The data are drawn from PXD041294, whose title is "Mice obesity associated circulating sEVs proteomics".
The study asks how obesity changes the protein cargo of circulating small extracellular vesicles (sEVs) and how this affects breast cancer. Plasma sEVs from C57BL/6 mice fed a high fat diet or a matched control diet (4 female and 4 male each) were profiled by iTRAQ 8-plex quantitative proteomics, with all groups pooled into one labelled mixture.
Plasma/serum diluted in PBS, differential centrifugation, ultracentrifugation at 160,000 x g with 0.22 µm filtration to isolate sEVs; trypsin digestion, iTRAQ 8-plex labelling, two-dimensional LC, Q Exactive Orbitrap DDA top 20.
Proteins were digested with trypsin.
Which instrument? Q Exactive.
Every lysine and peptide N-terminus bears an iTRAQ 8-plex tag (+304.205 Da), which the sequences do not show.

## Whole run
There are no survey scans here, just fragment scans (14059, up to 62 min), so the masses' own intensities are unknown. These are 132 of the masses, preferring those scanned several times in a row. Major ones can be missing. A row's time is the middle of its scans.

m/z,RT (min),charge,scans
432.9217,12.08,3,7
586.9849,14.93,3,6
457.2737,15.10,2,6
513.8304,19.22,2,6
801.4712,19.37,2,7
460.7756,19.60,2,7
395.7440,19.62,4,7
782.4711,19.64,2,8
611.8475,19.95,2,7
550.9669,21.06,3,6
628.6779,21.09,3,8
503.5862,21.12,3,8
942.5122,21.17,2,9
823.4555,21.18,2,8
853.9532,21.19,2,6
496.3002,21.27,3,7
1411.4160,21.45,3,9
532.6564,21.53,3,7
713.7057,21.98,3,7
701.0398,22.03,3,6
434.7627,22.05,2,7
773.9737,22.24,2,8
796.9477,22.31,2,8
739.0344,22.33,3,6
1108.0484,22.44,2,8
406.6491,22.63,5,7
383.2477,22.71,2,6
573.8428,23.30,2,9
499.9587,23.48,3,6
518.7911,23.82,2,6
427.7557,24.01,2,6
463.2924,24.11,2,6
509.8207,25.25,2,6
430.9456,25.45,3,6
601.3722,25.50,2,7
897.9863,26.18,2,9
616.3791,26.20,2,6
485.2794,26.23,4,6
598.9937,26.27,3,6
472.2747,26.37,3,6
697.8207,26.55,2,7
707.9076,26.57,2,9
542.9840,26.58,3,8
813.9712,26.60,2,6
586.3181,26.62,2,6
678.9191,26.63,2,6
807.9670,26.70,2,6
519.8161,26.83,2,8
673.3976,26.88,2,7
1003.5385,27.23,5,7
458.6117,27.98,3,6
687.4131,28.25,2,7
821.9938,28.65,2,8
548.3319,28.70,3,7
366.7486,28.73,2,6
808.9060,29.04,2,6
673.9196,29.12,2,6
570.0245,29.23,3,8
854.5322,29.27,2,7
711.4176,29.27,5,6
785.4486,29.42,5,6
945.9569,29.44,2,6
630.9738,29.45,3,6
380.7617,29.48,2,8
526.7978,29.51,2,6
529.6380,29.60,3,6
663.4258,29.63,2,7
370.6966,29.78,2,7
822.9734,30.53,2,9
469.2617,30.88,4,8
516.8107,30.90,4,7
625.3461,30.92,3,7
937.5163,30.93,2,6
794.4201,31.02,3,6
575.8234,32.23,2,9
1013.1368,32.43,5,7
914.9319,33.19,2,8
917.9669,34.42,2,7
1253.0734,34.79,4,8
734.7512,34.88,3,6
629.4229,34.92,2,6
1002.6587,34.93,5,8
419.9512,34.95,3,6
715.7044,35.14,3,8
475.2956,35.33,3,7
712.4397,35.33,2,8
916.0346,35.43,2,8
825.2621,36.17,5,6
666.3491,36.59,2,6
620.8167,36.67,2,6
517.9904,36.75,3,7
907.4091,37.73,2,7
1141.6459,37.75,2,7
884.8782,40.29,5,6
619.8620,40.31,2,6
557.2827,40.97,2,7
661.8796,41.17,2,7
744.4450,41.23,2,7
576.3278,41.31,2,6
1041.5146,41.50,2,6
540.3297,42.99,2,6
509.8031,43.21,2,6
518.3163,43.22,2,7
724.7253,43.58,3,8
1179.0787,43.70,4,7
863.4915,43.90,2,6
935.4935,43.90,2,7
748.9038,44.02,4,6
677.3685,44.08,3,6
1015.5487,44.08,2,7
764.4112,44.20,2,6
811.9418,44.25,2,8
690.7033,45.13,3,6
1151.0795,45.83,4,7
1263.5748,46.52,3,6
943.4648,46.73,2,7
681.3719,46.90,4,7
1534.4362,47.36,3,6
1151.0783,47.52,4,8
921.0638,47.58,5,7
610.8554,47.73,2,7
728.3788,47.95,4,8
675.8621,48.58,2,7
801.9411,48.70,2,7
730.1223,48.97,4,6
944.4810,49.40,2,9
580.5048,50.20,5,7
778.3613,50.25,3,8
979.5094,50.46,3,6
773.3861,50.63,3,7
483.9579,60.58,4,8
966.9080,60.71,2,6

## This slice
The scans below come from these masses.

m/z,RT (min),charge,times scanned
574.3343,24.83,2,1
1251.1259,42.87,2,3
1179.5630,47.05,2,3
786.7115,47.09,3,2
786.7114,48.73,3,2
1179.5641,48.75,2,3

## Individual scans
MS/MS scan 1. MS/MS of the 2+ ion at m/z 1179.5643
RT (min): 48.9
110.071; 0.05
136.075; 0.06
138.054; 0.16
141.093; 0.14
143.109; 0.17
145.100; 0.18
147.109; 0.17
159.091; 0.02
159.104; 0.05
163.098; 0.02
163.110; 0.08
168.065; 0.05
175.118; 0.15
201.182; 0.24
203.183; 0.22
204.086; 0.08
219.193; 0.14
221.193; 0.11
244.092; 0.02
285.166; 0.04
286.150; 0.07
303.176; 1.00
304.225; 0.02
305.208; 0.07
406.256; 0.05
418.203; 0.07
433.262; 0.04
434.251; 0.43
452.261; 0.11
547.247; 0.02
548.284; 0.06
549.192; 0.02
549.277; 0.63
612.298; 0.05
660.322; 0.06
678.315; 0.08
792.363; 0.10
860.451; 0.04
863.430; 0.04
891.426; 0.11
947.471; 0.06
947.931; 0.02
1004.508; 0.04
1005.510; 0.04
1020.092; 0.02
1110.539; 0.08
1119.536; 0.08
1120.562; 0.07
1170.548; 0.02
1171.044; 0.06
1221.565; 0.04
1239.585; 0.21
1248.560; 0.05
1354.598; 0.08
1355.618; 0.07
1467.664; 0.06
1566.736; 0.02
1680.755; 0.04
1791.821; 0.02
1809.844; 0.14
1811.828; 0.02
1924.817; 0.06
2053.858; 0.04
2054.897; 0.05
Fragment annotation: 175.118 = y1 +R, 303.176 = y2 +Q, 418.203 = y3 +D, 547.247 = y4 +E, 660.322 = y5 +L, 860.451 = y7 +SI, 947.471 = y8 +S, 1110.539 = y9 +Y, 1239.585 = y10 +E, 1354.598 = y11 +N(+0.98), 1467.664 = y12 +I, 1566.736 = y13 +V, 1809.844 = y15 +EN, 434.251 = b1 +E, 549.277 = b2 +N(+0.98), 678.315 = b3 +E, 792.363 = b4 +N, 891.426 = b5 +V, 1004.508 = b6 +I, 1119.536 = b7 +N(+0.98), 1248.560 = b8 +E, 285.166 = y2-H2O, 286.150 = y2-NH3, 1221.565 = y10-H2O, 1791.821 = y15-H2O, 1680.755 = b12-H2O, 406.256 = a1, 863.430 = a5, 1170.548 = p-H2O++, 1171.044 = p-NH3++, 244.092 = internal EN, 136.075 = Y immonium, 305.208 = tag ion, 1005.510 = b6 isotope
Candidate sequences: {"EN(+0.98)ENVIN(+0.98)EYSSILEDQR": "confident"}

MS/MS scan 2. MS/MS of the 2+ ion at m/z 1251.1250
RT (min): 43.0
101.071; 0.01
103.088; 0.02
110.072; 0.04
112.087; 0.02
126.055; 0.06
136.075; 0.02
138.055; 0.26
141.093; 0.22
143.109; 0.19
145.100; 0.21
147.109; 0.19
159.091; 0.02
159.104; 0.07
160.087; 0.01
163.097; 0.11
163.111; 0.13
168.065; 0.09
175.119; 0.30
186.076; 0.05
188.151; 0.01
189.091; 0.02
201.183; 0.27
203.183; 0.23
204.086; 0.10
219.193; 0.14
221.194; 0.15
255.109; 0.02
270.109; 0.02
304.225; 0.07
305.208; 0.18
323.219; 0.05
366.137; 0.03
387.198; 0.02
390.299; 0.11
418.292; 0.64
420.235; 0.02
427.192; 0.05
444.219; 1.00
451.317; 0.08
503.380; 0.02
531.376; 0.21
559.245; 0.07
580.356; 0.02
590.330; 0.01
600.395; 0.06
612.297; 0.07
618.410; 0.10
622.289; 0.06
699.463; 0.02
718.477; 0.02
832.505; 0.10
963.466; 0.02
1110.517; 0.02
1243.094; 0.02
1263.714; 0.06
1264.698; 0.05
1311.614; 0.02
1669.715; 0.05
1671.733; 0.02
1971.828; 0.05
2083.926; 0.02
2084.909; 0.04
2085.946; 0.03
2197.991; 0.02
Fragment annotation: 175.119 = y1 +R, 387.198 = y3 +PD, 444.219 = y4 +G, 559.245 = y5 +N(+0.98), 963.466 = y8 +YLQ, 1110.517 = y9 +F, 1311.614 = y11 +SN, 1669.715 = y14 +TEQ, 2083.926 = y18, 418.292 = b1 +L, 531.376 = b2 +I, 618.410 = b3 +S, 832.505 = b5 +VD, 427.192 = y4-NH3, 600.395 = b3-H2O, 699.463 = b4-H2O, 390.299 = a1, 503.380 = a2, 270.109 = internal N(+0.98)GP, 101.071 = Q immonium, 112.087 = R-NH3 immonium, 136.075 = Y immonium
Candidate sequences: {"LISVDTEQSNFYLQN(+0.98)GPDR": "confident"}

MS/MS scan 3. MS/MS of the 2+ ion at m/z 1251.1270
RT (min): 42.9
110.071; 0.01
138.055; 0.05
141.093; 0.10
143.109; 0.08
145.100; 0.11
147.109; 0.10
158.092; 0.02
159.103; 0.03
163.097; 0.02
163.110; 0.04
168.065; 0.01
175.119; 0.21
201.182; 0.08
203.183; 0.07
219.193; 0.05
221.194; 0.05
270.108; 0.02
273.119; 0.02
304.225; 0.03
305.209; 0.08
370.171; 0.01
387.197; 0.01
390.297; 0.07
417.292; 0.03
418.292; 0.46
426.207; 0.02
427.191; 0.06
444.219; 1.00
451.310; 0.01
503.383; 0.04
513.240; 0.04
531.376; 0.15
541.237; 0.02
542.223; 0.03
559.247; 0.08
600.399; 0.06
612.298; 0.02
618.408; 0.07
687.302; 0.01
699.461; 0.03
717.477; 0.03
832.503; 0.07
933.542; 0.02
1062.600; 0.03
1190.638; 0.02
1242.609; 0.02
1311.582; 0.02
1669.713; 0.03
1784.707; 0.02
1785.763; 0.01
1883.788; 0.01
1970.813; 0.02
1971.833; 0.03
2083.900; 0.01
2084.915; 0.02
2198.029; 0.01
The same precursor as scan 2 and at about the same time. Recurring here: scan 2's b2, b3, b5, y1, y3, y4, y5 and y14.
Fragment annotation: 175.119 = y1 +R, 387.197 = y3 +PD, 444.219 = y4 +G, 559.247 = y5 +N(+0.98), 687.302 = y6 +Q, 1311.582 = y11, 1669.713 = y14 +TEQ, 418.292 = b1 +L, 531.376 = b2 +I, 618.408 = b3 +S, 717.477 = b4 +V, 832.503 = b5 +D, 933.542 = b6 +T, 1062.600 = b7 +E, 1190.638 = b8 +Q, 158.092 = y1-NH3, 273.119 = y2-NH3, 370.171 = y3-NH3, 426.207 = y4-H2O, 427.191 = y4-NH3, 541.237 = y5-H2O, 542.223 = y5-NH3, 600.399 = b3-H2O, 699.461 = b4-H2O, 390.297 = a1, 503.383 = a2, 1242.609 = p-NH3++, 270.108 = internal N(+0.98)GP, 305.209 = tag ion
Candidate sequences: {"LISVDTEQSNFYLQN(+0.98)GPDR": "confident"}

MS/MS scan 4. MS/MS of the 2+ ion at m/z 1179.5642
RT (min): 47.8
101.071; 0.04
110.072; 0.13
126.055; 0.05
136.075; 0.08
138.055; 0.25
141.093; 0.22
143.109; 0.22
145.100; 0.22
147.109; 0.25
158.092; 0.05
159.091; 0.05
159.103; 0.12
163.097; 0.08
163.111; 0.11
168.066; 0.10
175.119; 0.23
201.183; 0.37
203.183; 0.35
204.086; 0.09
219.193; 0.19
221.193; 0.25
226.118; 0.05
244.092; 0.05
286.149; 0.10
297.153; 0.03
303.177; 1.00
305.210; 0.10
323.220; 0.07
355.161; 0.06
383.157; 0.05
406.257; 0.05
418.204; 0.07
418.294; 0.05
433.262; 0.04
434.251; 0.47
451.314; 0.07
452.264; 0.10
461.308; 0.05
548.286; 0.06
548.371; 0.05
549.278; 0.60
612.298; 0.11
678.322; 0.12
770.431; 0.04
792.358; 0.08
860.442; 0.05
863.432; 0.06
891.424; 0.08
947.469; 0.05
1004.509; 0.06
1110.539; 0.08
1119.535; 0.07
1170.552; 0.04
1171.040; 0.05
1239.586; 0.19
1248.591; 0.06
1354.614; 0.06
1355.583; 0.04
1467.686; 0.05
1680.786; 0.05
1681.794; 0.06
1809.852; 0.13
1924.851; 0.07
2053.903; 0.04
The same precursor as scan 1. Recurring here: that scan's y3, y7, y8, y9, y10, y11, y12 and y15.
Fragment annotation: 175.119 = y1 +R, 303.177 = y2 +Q, 418.204 = y3 +D, 860.442 = y7, 947.469 = y8 +S, 1110.539 = y9 +Y, 1239.586 = y10 +E, 1354.614 = y11 +N(+0.98), 1467.686 = y12 +I, 1680.786 = y14 +NV, 1809.852 = y15 +E, 1924.851 = y16 +N(+0.98), 434.251 = b1 +E, 549.278 = b2 +N(+0.98), 678.322 = b3 +E, 792.358 = b4 +N, 891.424 = b5 +V, 1004.509 = b6 +I, 1119.535 = b7 +N(+0.98), 1248.591 = b8 +E, 158.092 = y1-NH3, 286.149 = y2-NH3, 1681.794 = b12-NH3, 406.257 = a1, 863.432 = a5, 1170.552 = p-H2O++, 1171.040 = p-NH3++, 244.092 = internal EN, 101.071 = Q immonium, 136.075 = Y immonium, 305.210 = tag ion
Candidate sequences: {"EN(+0.98)ENVIN(+0.98)EYSSILEDQR": "confident"}

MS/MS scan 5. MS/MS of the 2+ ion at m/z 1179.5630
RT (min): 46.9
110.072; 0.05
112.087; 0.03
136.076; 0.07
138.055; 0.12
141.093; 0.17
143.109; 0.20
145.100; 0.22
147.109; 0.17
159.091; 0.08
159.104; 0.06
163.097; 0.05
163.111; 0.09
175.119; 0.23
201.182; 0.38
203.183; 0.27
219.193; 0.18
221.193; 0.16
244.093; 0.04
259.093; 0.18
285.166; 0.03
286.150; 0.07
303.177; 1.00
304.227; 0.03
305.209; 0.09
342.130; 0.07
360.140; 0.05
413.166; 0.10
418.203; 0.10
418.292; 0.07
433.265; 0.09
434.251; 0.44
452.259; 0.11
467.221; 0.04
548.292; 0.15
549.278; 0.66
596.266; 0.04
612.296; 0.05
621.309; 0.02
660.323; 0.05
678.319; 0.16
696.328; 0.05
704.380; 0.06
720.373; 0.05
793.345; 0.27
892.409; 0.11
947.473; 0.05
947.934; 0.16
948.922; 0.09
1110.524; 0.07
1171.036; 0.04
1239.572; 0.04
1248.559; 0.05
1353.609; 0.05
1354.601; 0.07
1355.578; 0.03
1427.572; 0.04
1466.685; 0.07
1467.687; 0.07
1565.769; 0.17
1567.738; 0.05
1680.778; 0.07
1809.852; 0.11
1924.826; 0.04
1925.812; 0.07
The same precursor as scan 4. A modification may sit on another residue here, which would move the fragments between the two sites. The peaks in common include scan 4's y2, y3, y8, y9, y10, y14, y15 and y16.
Fragment annotation: 175.119 = y1 +R, 303.177 = y2 +Q, 418.203 = y3 +D, 660.323 = y5 +LE, 947.473 = y8 +SSI, 1110.524 = y9 +Y, 1239.572 = y10 +E, 1353.609 = y11 +N, 1466.685 = y12 +I, 1565.769 = y13 +V, 1680.778 = y14 +N(+0.98), 1809.852 = y15 +E, 1924.826 = y16 +N(+0.98), 434.251 = b1 +E, 549.278 = b2 +N(+0.98), 678.319 = b3 +E, 793.345 = b4 +N(+0.98), 892.409 = b5 +V, 1248.559 = b8 +INE, 285.166 = y2-H2O, 286.150 = y2-NH3, 1171.036 = p-NH3++, 112.087 = R-NH3 immonium, 136.076 = Y immonium, 305.209 = tag ion, 1354.601 = y11 isotope, 1467.687 = y12 isotope
Candidate sequences: {"EN(+0.98)EN(+0.98)VINEYSSILEDQR": "confident"}

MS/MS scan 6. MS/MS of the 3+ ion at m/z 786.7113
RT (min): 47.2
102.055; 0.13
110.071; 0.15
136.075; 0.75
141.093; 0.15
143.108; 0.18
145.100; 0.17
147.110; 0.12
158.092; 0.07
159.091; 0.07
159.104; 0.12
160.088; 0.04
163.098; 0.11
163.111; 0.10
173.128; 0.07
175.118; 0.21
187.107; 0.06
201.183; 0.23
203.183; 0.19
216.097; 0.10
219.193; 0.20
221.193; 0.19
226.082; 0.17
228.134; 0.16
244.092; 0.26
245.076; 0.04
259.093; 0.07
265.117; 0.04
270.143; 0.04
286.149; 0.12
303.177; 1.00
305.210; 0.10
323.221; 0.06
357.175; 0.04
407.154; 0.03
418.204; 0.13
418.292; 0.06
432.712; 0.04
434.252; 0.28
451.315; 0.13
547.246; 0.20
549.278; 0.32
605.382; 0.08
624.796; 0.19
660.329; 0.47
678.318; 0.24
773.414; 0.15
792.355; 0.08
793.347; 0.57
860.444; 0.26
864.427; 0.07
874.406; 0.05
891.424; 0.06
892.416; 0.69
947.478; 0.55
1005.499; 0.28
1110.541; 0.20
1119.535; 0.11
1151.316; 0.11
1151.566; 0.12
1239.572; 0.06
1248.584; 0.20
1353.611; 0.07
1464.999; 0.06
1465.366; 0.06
Same neutral mass as scan 5, at another charge and at about the same time. Recurring here: scan 5's y1, y2, y3, y5, y8, y9, y10 and y11.
Fragment annotation: 175.118 = y1 +R, 303.177 = y2 +Q, 418.204 = y3 +D, 547.246 = y4 +E, 660.329 = y5 +L, 773.414 = y6 +I, 860.444 = y7 +S, 947.478 = y8 +S, 1110.541 = y9 +Y, 1239.572 = y10 +E, 1353.611 = y11 +N, 434.252 = b1 +E, 549.278 = b2 +N(+0.98), 678.318 = b3 +E, 793.347 = b4 +N(+0.98), 892.416 = b5 +V, 1005.499 = b6 +I, 1119.535 = b7 +N, 1248.584 = b8 +E, 158.092 = y1-NH3, 286.149 = y2-NH3, 265.117 = y4-H2O++, 874.406 = b5-H2O, 864.427 = a5, 216.097 = internal NE-CO, 226.082 = internal NE-H2O, 228.134 = internal IN, 244.092 = internal NE, 245.076 = internal N(+0.98)E, 357.175 = internal INE, 407.154 = internal NEY, 102.055 = E immonium, 136.075 = Y immonium, 305.210 = tag ion
Candidate sequences: {"EN(+0.98)EN(+0.98)VINEYSSILEDQR": "confident"}

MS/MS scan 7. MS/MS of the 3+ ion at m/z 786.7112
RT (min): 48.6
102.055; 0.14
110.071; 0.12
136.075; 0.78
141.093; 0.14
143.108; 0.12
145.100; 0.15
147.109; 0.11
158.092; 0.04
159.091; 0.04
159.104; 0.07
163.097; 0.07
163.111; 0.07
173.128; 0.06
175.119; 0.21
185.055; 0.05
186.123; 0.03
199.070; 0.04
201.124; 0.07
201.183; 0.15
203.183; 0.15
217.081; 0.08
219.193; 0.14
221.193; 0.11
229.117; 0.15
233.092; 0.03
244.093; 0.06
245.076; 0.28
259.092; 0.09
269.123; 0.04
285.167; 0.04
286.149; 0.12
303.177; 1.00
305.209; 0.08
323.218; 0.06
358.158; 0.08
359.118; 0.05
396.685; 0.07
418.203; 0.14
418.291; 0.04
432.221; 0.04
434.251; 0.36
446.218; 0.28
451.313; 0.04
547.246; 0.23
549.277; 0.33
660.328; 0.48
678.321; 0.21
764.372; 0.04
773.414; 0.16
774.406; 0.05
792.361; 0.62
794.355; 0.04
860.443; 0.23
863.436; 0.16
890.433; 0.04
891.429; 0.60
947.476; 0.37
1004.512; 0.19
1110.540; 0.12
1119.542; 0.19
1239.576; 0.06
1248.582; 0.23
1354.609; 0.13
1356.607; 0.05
The same precursor as scan 6. A modification may sit on another residue here, which would move the fragments between the two sites. Shared peaks include scan 6's y3, y4, y5, y6, y7, y8, y9 and y10.
Fragment annotation: 175.119 = y1 +R, 303.177 = y2 +Q, 418.203 = y3 +D, 547.246 = y4 +E, 660.328 = y5 +L, 773.414 = y6 +I, 860.443 = y7 +S, 947.476 = y8 +S, 1110.540 = y9 +Y, 1239.576 = y10 +E, 1354.609 = y11 +N(+0.98), 434.251 = b1 +E, 549.277 = b2 +N(+0.98), 678.321 = b3 +E, 792.361 = b4 +N, 891.429 = b5 +V, 1004.512 = b6 +I, 1119.542 = b7 +N(+0.98), 1248.582 = b8 +E, 158.092 = y1-NH3, 285.167 = y2-H2O, 286.149 = y2-NH3, 764.372 = a4, 863.436 = a5, 173.128 = internal SI-CO, 201.124 = internal SI, 217.081 = internal N(+0.98)E-CO, 229.117 = internal IN(+0.98), 244.093 = internal EN, 245.076 = internal N(+0.98)E, 358.158 = internal IN(+0.98)E, 359.118 = internal N(+0.98)EN, 102.055 = E immonium, 136.075 = Y immonium, 305.209 = tag ion
Candidate sequences: {"EN(+0.98)ENVIN(+0.98)EYSSILEDQR": "confident"}

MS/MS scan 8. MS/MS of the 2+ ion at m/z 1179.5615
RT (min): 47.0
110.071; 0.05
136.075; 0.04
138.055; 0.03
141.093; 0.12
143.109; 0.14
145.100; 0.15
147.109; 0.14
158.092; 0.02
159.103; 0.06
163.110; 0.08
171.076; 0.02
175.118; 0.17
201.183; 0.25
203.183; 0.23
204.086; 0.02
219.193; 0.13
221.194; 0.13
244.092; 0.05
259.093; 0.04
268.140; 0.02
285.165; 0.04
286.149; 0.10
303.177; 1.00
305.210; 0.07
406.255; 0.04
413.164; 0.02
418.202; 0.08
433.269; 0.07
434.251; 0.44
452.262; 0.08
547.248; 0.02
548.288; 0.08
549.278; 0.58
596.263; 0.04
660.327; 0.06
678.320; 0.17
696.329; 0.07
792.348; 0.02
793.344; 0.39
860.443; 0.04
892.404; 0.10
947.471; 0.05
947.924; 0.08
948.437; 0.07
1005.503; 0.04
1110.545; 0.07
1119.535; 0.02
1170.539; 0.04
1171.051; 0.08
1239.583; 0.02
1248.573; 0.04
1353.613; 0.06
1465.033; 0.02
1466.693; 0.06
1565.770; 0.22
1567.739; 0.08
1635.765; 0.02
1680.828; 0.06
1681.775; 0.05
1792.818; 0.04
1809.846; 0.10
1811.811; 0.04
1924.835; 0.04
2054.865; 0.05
Same precursor as scan 5 and at about the same time. Recurring here: that scan's y8, y9, y10, y11, y12, y13, y15 and y16.
Fragment annotation: 175.118 = y1 +R, 303.177 = y2 +Q, 418.202 = y3 +D, 547.248 = y4 +E, 660.327 = y5 +L, 860.443 = y7 +SI, 947.471 = y8 +S, 1110.545 = y9 +Y, 1239.583 = y10 +E, 1353.613 = y11 +N, 1466.693 = y12 +I, 1565.770 = y13 +V, 1680.828 = y14 +N(+0.98), 1809.846 = y15 +E, 1924.835 = y16 +N(+0.98), 434.251 = b1 +E, 549.278 = b2 +N(+0.98), 678.320 = b3 +E, 793.344 = b4 +N(+0.98), 892.404 = b5 +V, 1005.503 = b6 +I, 1119.535 = b7 +N, 1248.573 = b8 +E, 158.092 = y1-NH3, 285.165 = y2-H2O, 286.149 = y2-NH3, 1792.818 = y15-NH3, 1681.775 = b12-NH3, 406.255 = a1, 1170.539 = p-H2O++, 1171.051 = p-NH3++, 244.092 = internal NE, 136.075 = Y immonium, 305.210 = tag ion
Candidate sequences: {"EN(+0.98)EN(+0.98)VINEYSSILEDQR": "confident"}

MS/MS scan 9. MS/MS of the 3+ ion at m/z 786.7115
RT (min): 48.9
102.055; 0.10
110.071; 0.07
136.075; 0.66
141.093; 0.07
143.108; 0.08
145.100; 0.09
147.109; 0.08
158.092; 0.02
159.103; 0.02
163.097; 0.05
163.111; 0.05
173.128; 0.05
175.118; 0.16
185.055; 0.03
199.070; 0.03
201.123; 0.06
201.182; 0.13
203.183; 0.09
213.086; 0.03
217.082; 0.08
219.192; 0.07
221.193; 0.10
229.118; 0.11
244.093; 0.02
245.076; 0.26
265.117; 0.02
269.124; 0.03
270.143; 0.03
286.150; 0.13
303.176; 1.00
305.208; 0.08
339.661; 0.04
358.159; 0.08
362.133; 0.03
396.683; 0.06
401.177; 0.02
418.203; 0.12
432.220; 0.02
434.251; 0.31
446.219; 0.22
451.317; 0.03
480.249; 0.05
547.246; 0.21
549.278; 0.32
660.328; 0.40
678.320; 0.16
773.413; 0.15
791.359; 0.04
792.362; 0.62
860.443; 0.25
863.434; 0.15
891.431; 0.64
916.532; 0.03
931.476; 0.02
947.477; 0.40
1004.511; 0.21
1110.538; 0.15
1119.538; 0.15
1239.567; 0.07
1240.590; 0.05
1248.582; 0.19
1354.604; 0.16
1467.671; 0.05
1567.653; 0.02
Same precursor as scan 6, but 2 min later. A modification may sit on another residue here, which would move the fragments between the two sites. The peaks in common include scan 6's y3, y4, y5, y6, y7, y8, y9 and y10.
Fragment annotation: 175.118 = y1 +R, 303.176 = y2 +Q, 418.203 = y3 +D, 547.246 = y4 +E, 660.328 = y5 +L, 773.413 = y6 +I, 860.443 = y7 +S, 947.477 = y8 +S, 1110.538 = y9 +Y, 1239.567 = y10 +E, 1354.604 = y11 +N(+0.98), 1467.671 = y12 +I, 434.251 = b1 +E, 549.278 = b2 +N(+0.98), 678.320 = b3 +E, 792.362 = b4 +N, 891.431 = b5 +V, 1004.511 = b6 +I, 1119.538 = b7 +N(+0.98), 1248.582 = b8 +E, 158.092 = y1-NH3, 286.150 = y2-NH3, 401.177 = y3-NH3, 265.117 = y4-H2O++, 863.434 = a5, 173.128 = internal SI-CO, 201.123 = internal SI, 217.082 = internal N(+0.98)E-CO, 229.118 = internal IN(+0.98), 244.093 = internal EN, 245.076 = internal N(+0.98)E, 358.159 = internal IN(+0.98)E, 102.055 = E immonium, 136.075 = Y immonium, 305.208 = tag ion
Candidate sequences: {"EN(+0.98)ENVIN(+0.98)EYSSILEDQR": "confident"}

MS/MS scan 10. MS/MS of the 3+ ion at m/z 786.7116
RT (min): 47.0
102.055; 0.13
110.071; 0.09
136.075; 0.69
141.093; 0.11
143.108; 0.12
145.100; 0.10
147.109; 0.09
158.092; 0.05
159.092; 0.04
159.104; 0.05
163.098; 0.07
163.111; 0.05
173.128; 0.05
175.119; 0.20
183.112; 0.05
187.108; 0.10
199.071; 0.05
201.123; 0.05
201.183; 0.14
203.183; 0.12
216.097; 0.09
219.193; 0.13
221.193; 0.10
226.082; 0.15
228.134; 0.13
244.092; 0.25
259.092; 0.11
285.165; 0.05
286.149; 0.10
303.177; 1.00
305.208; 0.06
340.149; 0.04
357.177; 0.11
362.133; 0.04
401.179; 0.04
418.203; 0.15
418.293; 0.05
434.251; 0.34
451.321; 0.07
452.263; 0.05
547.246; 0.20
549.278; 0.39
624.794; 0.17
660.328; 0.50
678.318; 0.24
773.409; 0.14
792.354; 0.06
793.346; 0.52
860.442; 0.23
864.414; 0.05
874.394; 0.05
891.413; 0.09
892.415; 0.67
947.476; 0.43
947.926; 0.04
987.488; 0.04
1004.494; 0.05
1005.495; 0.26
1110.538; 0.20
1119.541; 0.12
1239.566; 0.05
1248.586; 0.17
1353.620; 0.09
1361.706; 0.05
Same precursor as scan 9, but 2 min earlier. A modification may sit on another residue here, which would move the fragments between the two sites. Recurring here: that scan's y3, y4, y5, y6, y7, y8, y9 and y10.
Fragment annotation: 175.119 = y1 +R, 303.177 = y2 +Q, 418.203 = y3 +D, 547.246 = y4 +E, 660.328 = y5 +L, 773.409 = y6 +I, 860.442 = y7 +S, 947.476 = y8 +S, 1110.538 = y9 +Y, 1239.566 = y10 +E, 1353.620 = y11 +N, 434.251 = b1 +E, 549.278 = b2 +N(+0.98), 678.318 = b3 +E, 793.346 = b4 +N(+0.98), 892.415 = b5 +V, 1005.495 = b6 +I, 1119.541 = b7 +N, 1248.586 = b8 +E, 158.092 = y1-NH3, 285.165 = y2-H2O, 286.149 = y2-NH3, 401.179 = y3-NH3, 874.394 = b5-H2O, 987.488 = b6-H2O, 864.414 = a5, 173.128 = internal SI-CO, 183.112 = internal SI-H2O, 201.123 = internal SI, 216.097 = internal NE-CO, 226.082 = internal NE-H2O, 228.134 = internal IN, 244.092 = internal NE, 357.177 = internal INE, 102.055 = E immonium, 136.075 = Y immonium
Candidate sequences: {"EN(+0.98)EN(+0.98)VINEYSSILEDQR": "confident"}

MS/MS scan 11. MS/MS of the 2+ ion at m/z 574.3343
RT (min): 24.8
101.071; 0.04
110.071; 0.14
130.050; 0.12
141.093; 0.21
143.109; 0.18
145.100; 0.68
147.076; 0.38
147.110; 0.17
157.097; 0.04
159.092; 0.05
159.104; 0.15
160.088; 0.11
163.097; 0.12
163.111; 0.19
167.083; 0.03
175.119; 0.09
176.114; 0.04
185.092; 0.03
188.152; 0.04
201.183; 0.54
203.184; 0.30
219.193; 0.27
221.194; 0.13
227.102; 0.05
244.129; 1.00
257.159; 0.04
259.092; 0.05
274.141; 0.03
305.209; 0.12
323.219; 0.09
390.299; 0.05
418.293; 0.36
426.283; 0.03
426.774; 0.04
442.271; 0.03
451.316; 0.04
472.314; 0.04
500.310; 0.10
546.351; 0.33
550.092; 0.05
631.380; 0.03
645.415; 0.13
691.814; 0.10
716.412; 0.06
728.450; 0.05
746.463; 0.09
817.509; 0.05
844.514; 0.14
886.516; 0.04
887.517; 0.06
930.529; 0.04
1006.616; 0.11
Fragment annotation: 147.076 = y1 +Q, 244.129 = y2 +P, 418.293 = b1 +L, 546.351 = b2 +Q, 645.415 = b3 +V, 746.463 = b4 +T, 817.509 = b5 +A, 130.050 = y1-NH3, 227.102 = y2-NH3, 728.450 = b4-H2O, 886.516 = b6-H2O, 887.517 = b6-NH3, 390.299 = a1, 101.071 = Q immonium, 305.209 = tag ion
Candidate sequences: {"LQVTASPQ": "confident"}

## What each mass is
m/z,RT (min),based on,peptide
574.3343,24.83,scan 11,LQVTASPQ
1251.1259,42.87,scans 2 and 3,LISVDTEQSNFYLQN(+0.98)GPDR
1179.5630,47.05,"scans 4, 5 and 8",EN(+0.98)EN(+0.98)VINEYSSILEDQR
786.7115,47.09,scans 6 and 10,EN(+0.98)EN(+0.98)VINEYSSILEDQR
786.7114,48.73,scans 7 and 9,EN(+0.98)ENVIN(+0.98)EYSSILEDQR
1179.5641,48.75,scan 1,EN(+0.98)ENVIN(+0.98)EYSSILEDQR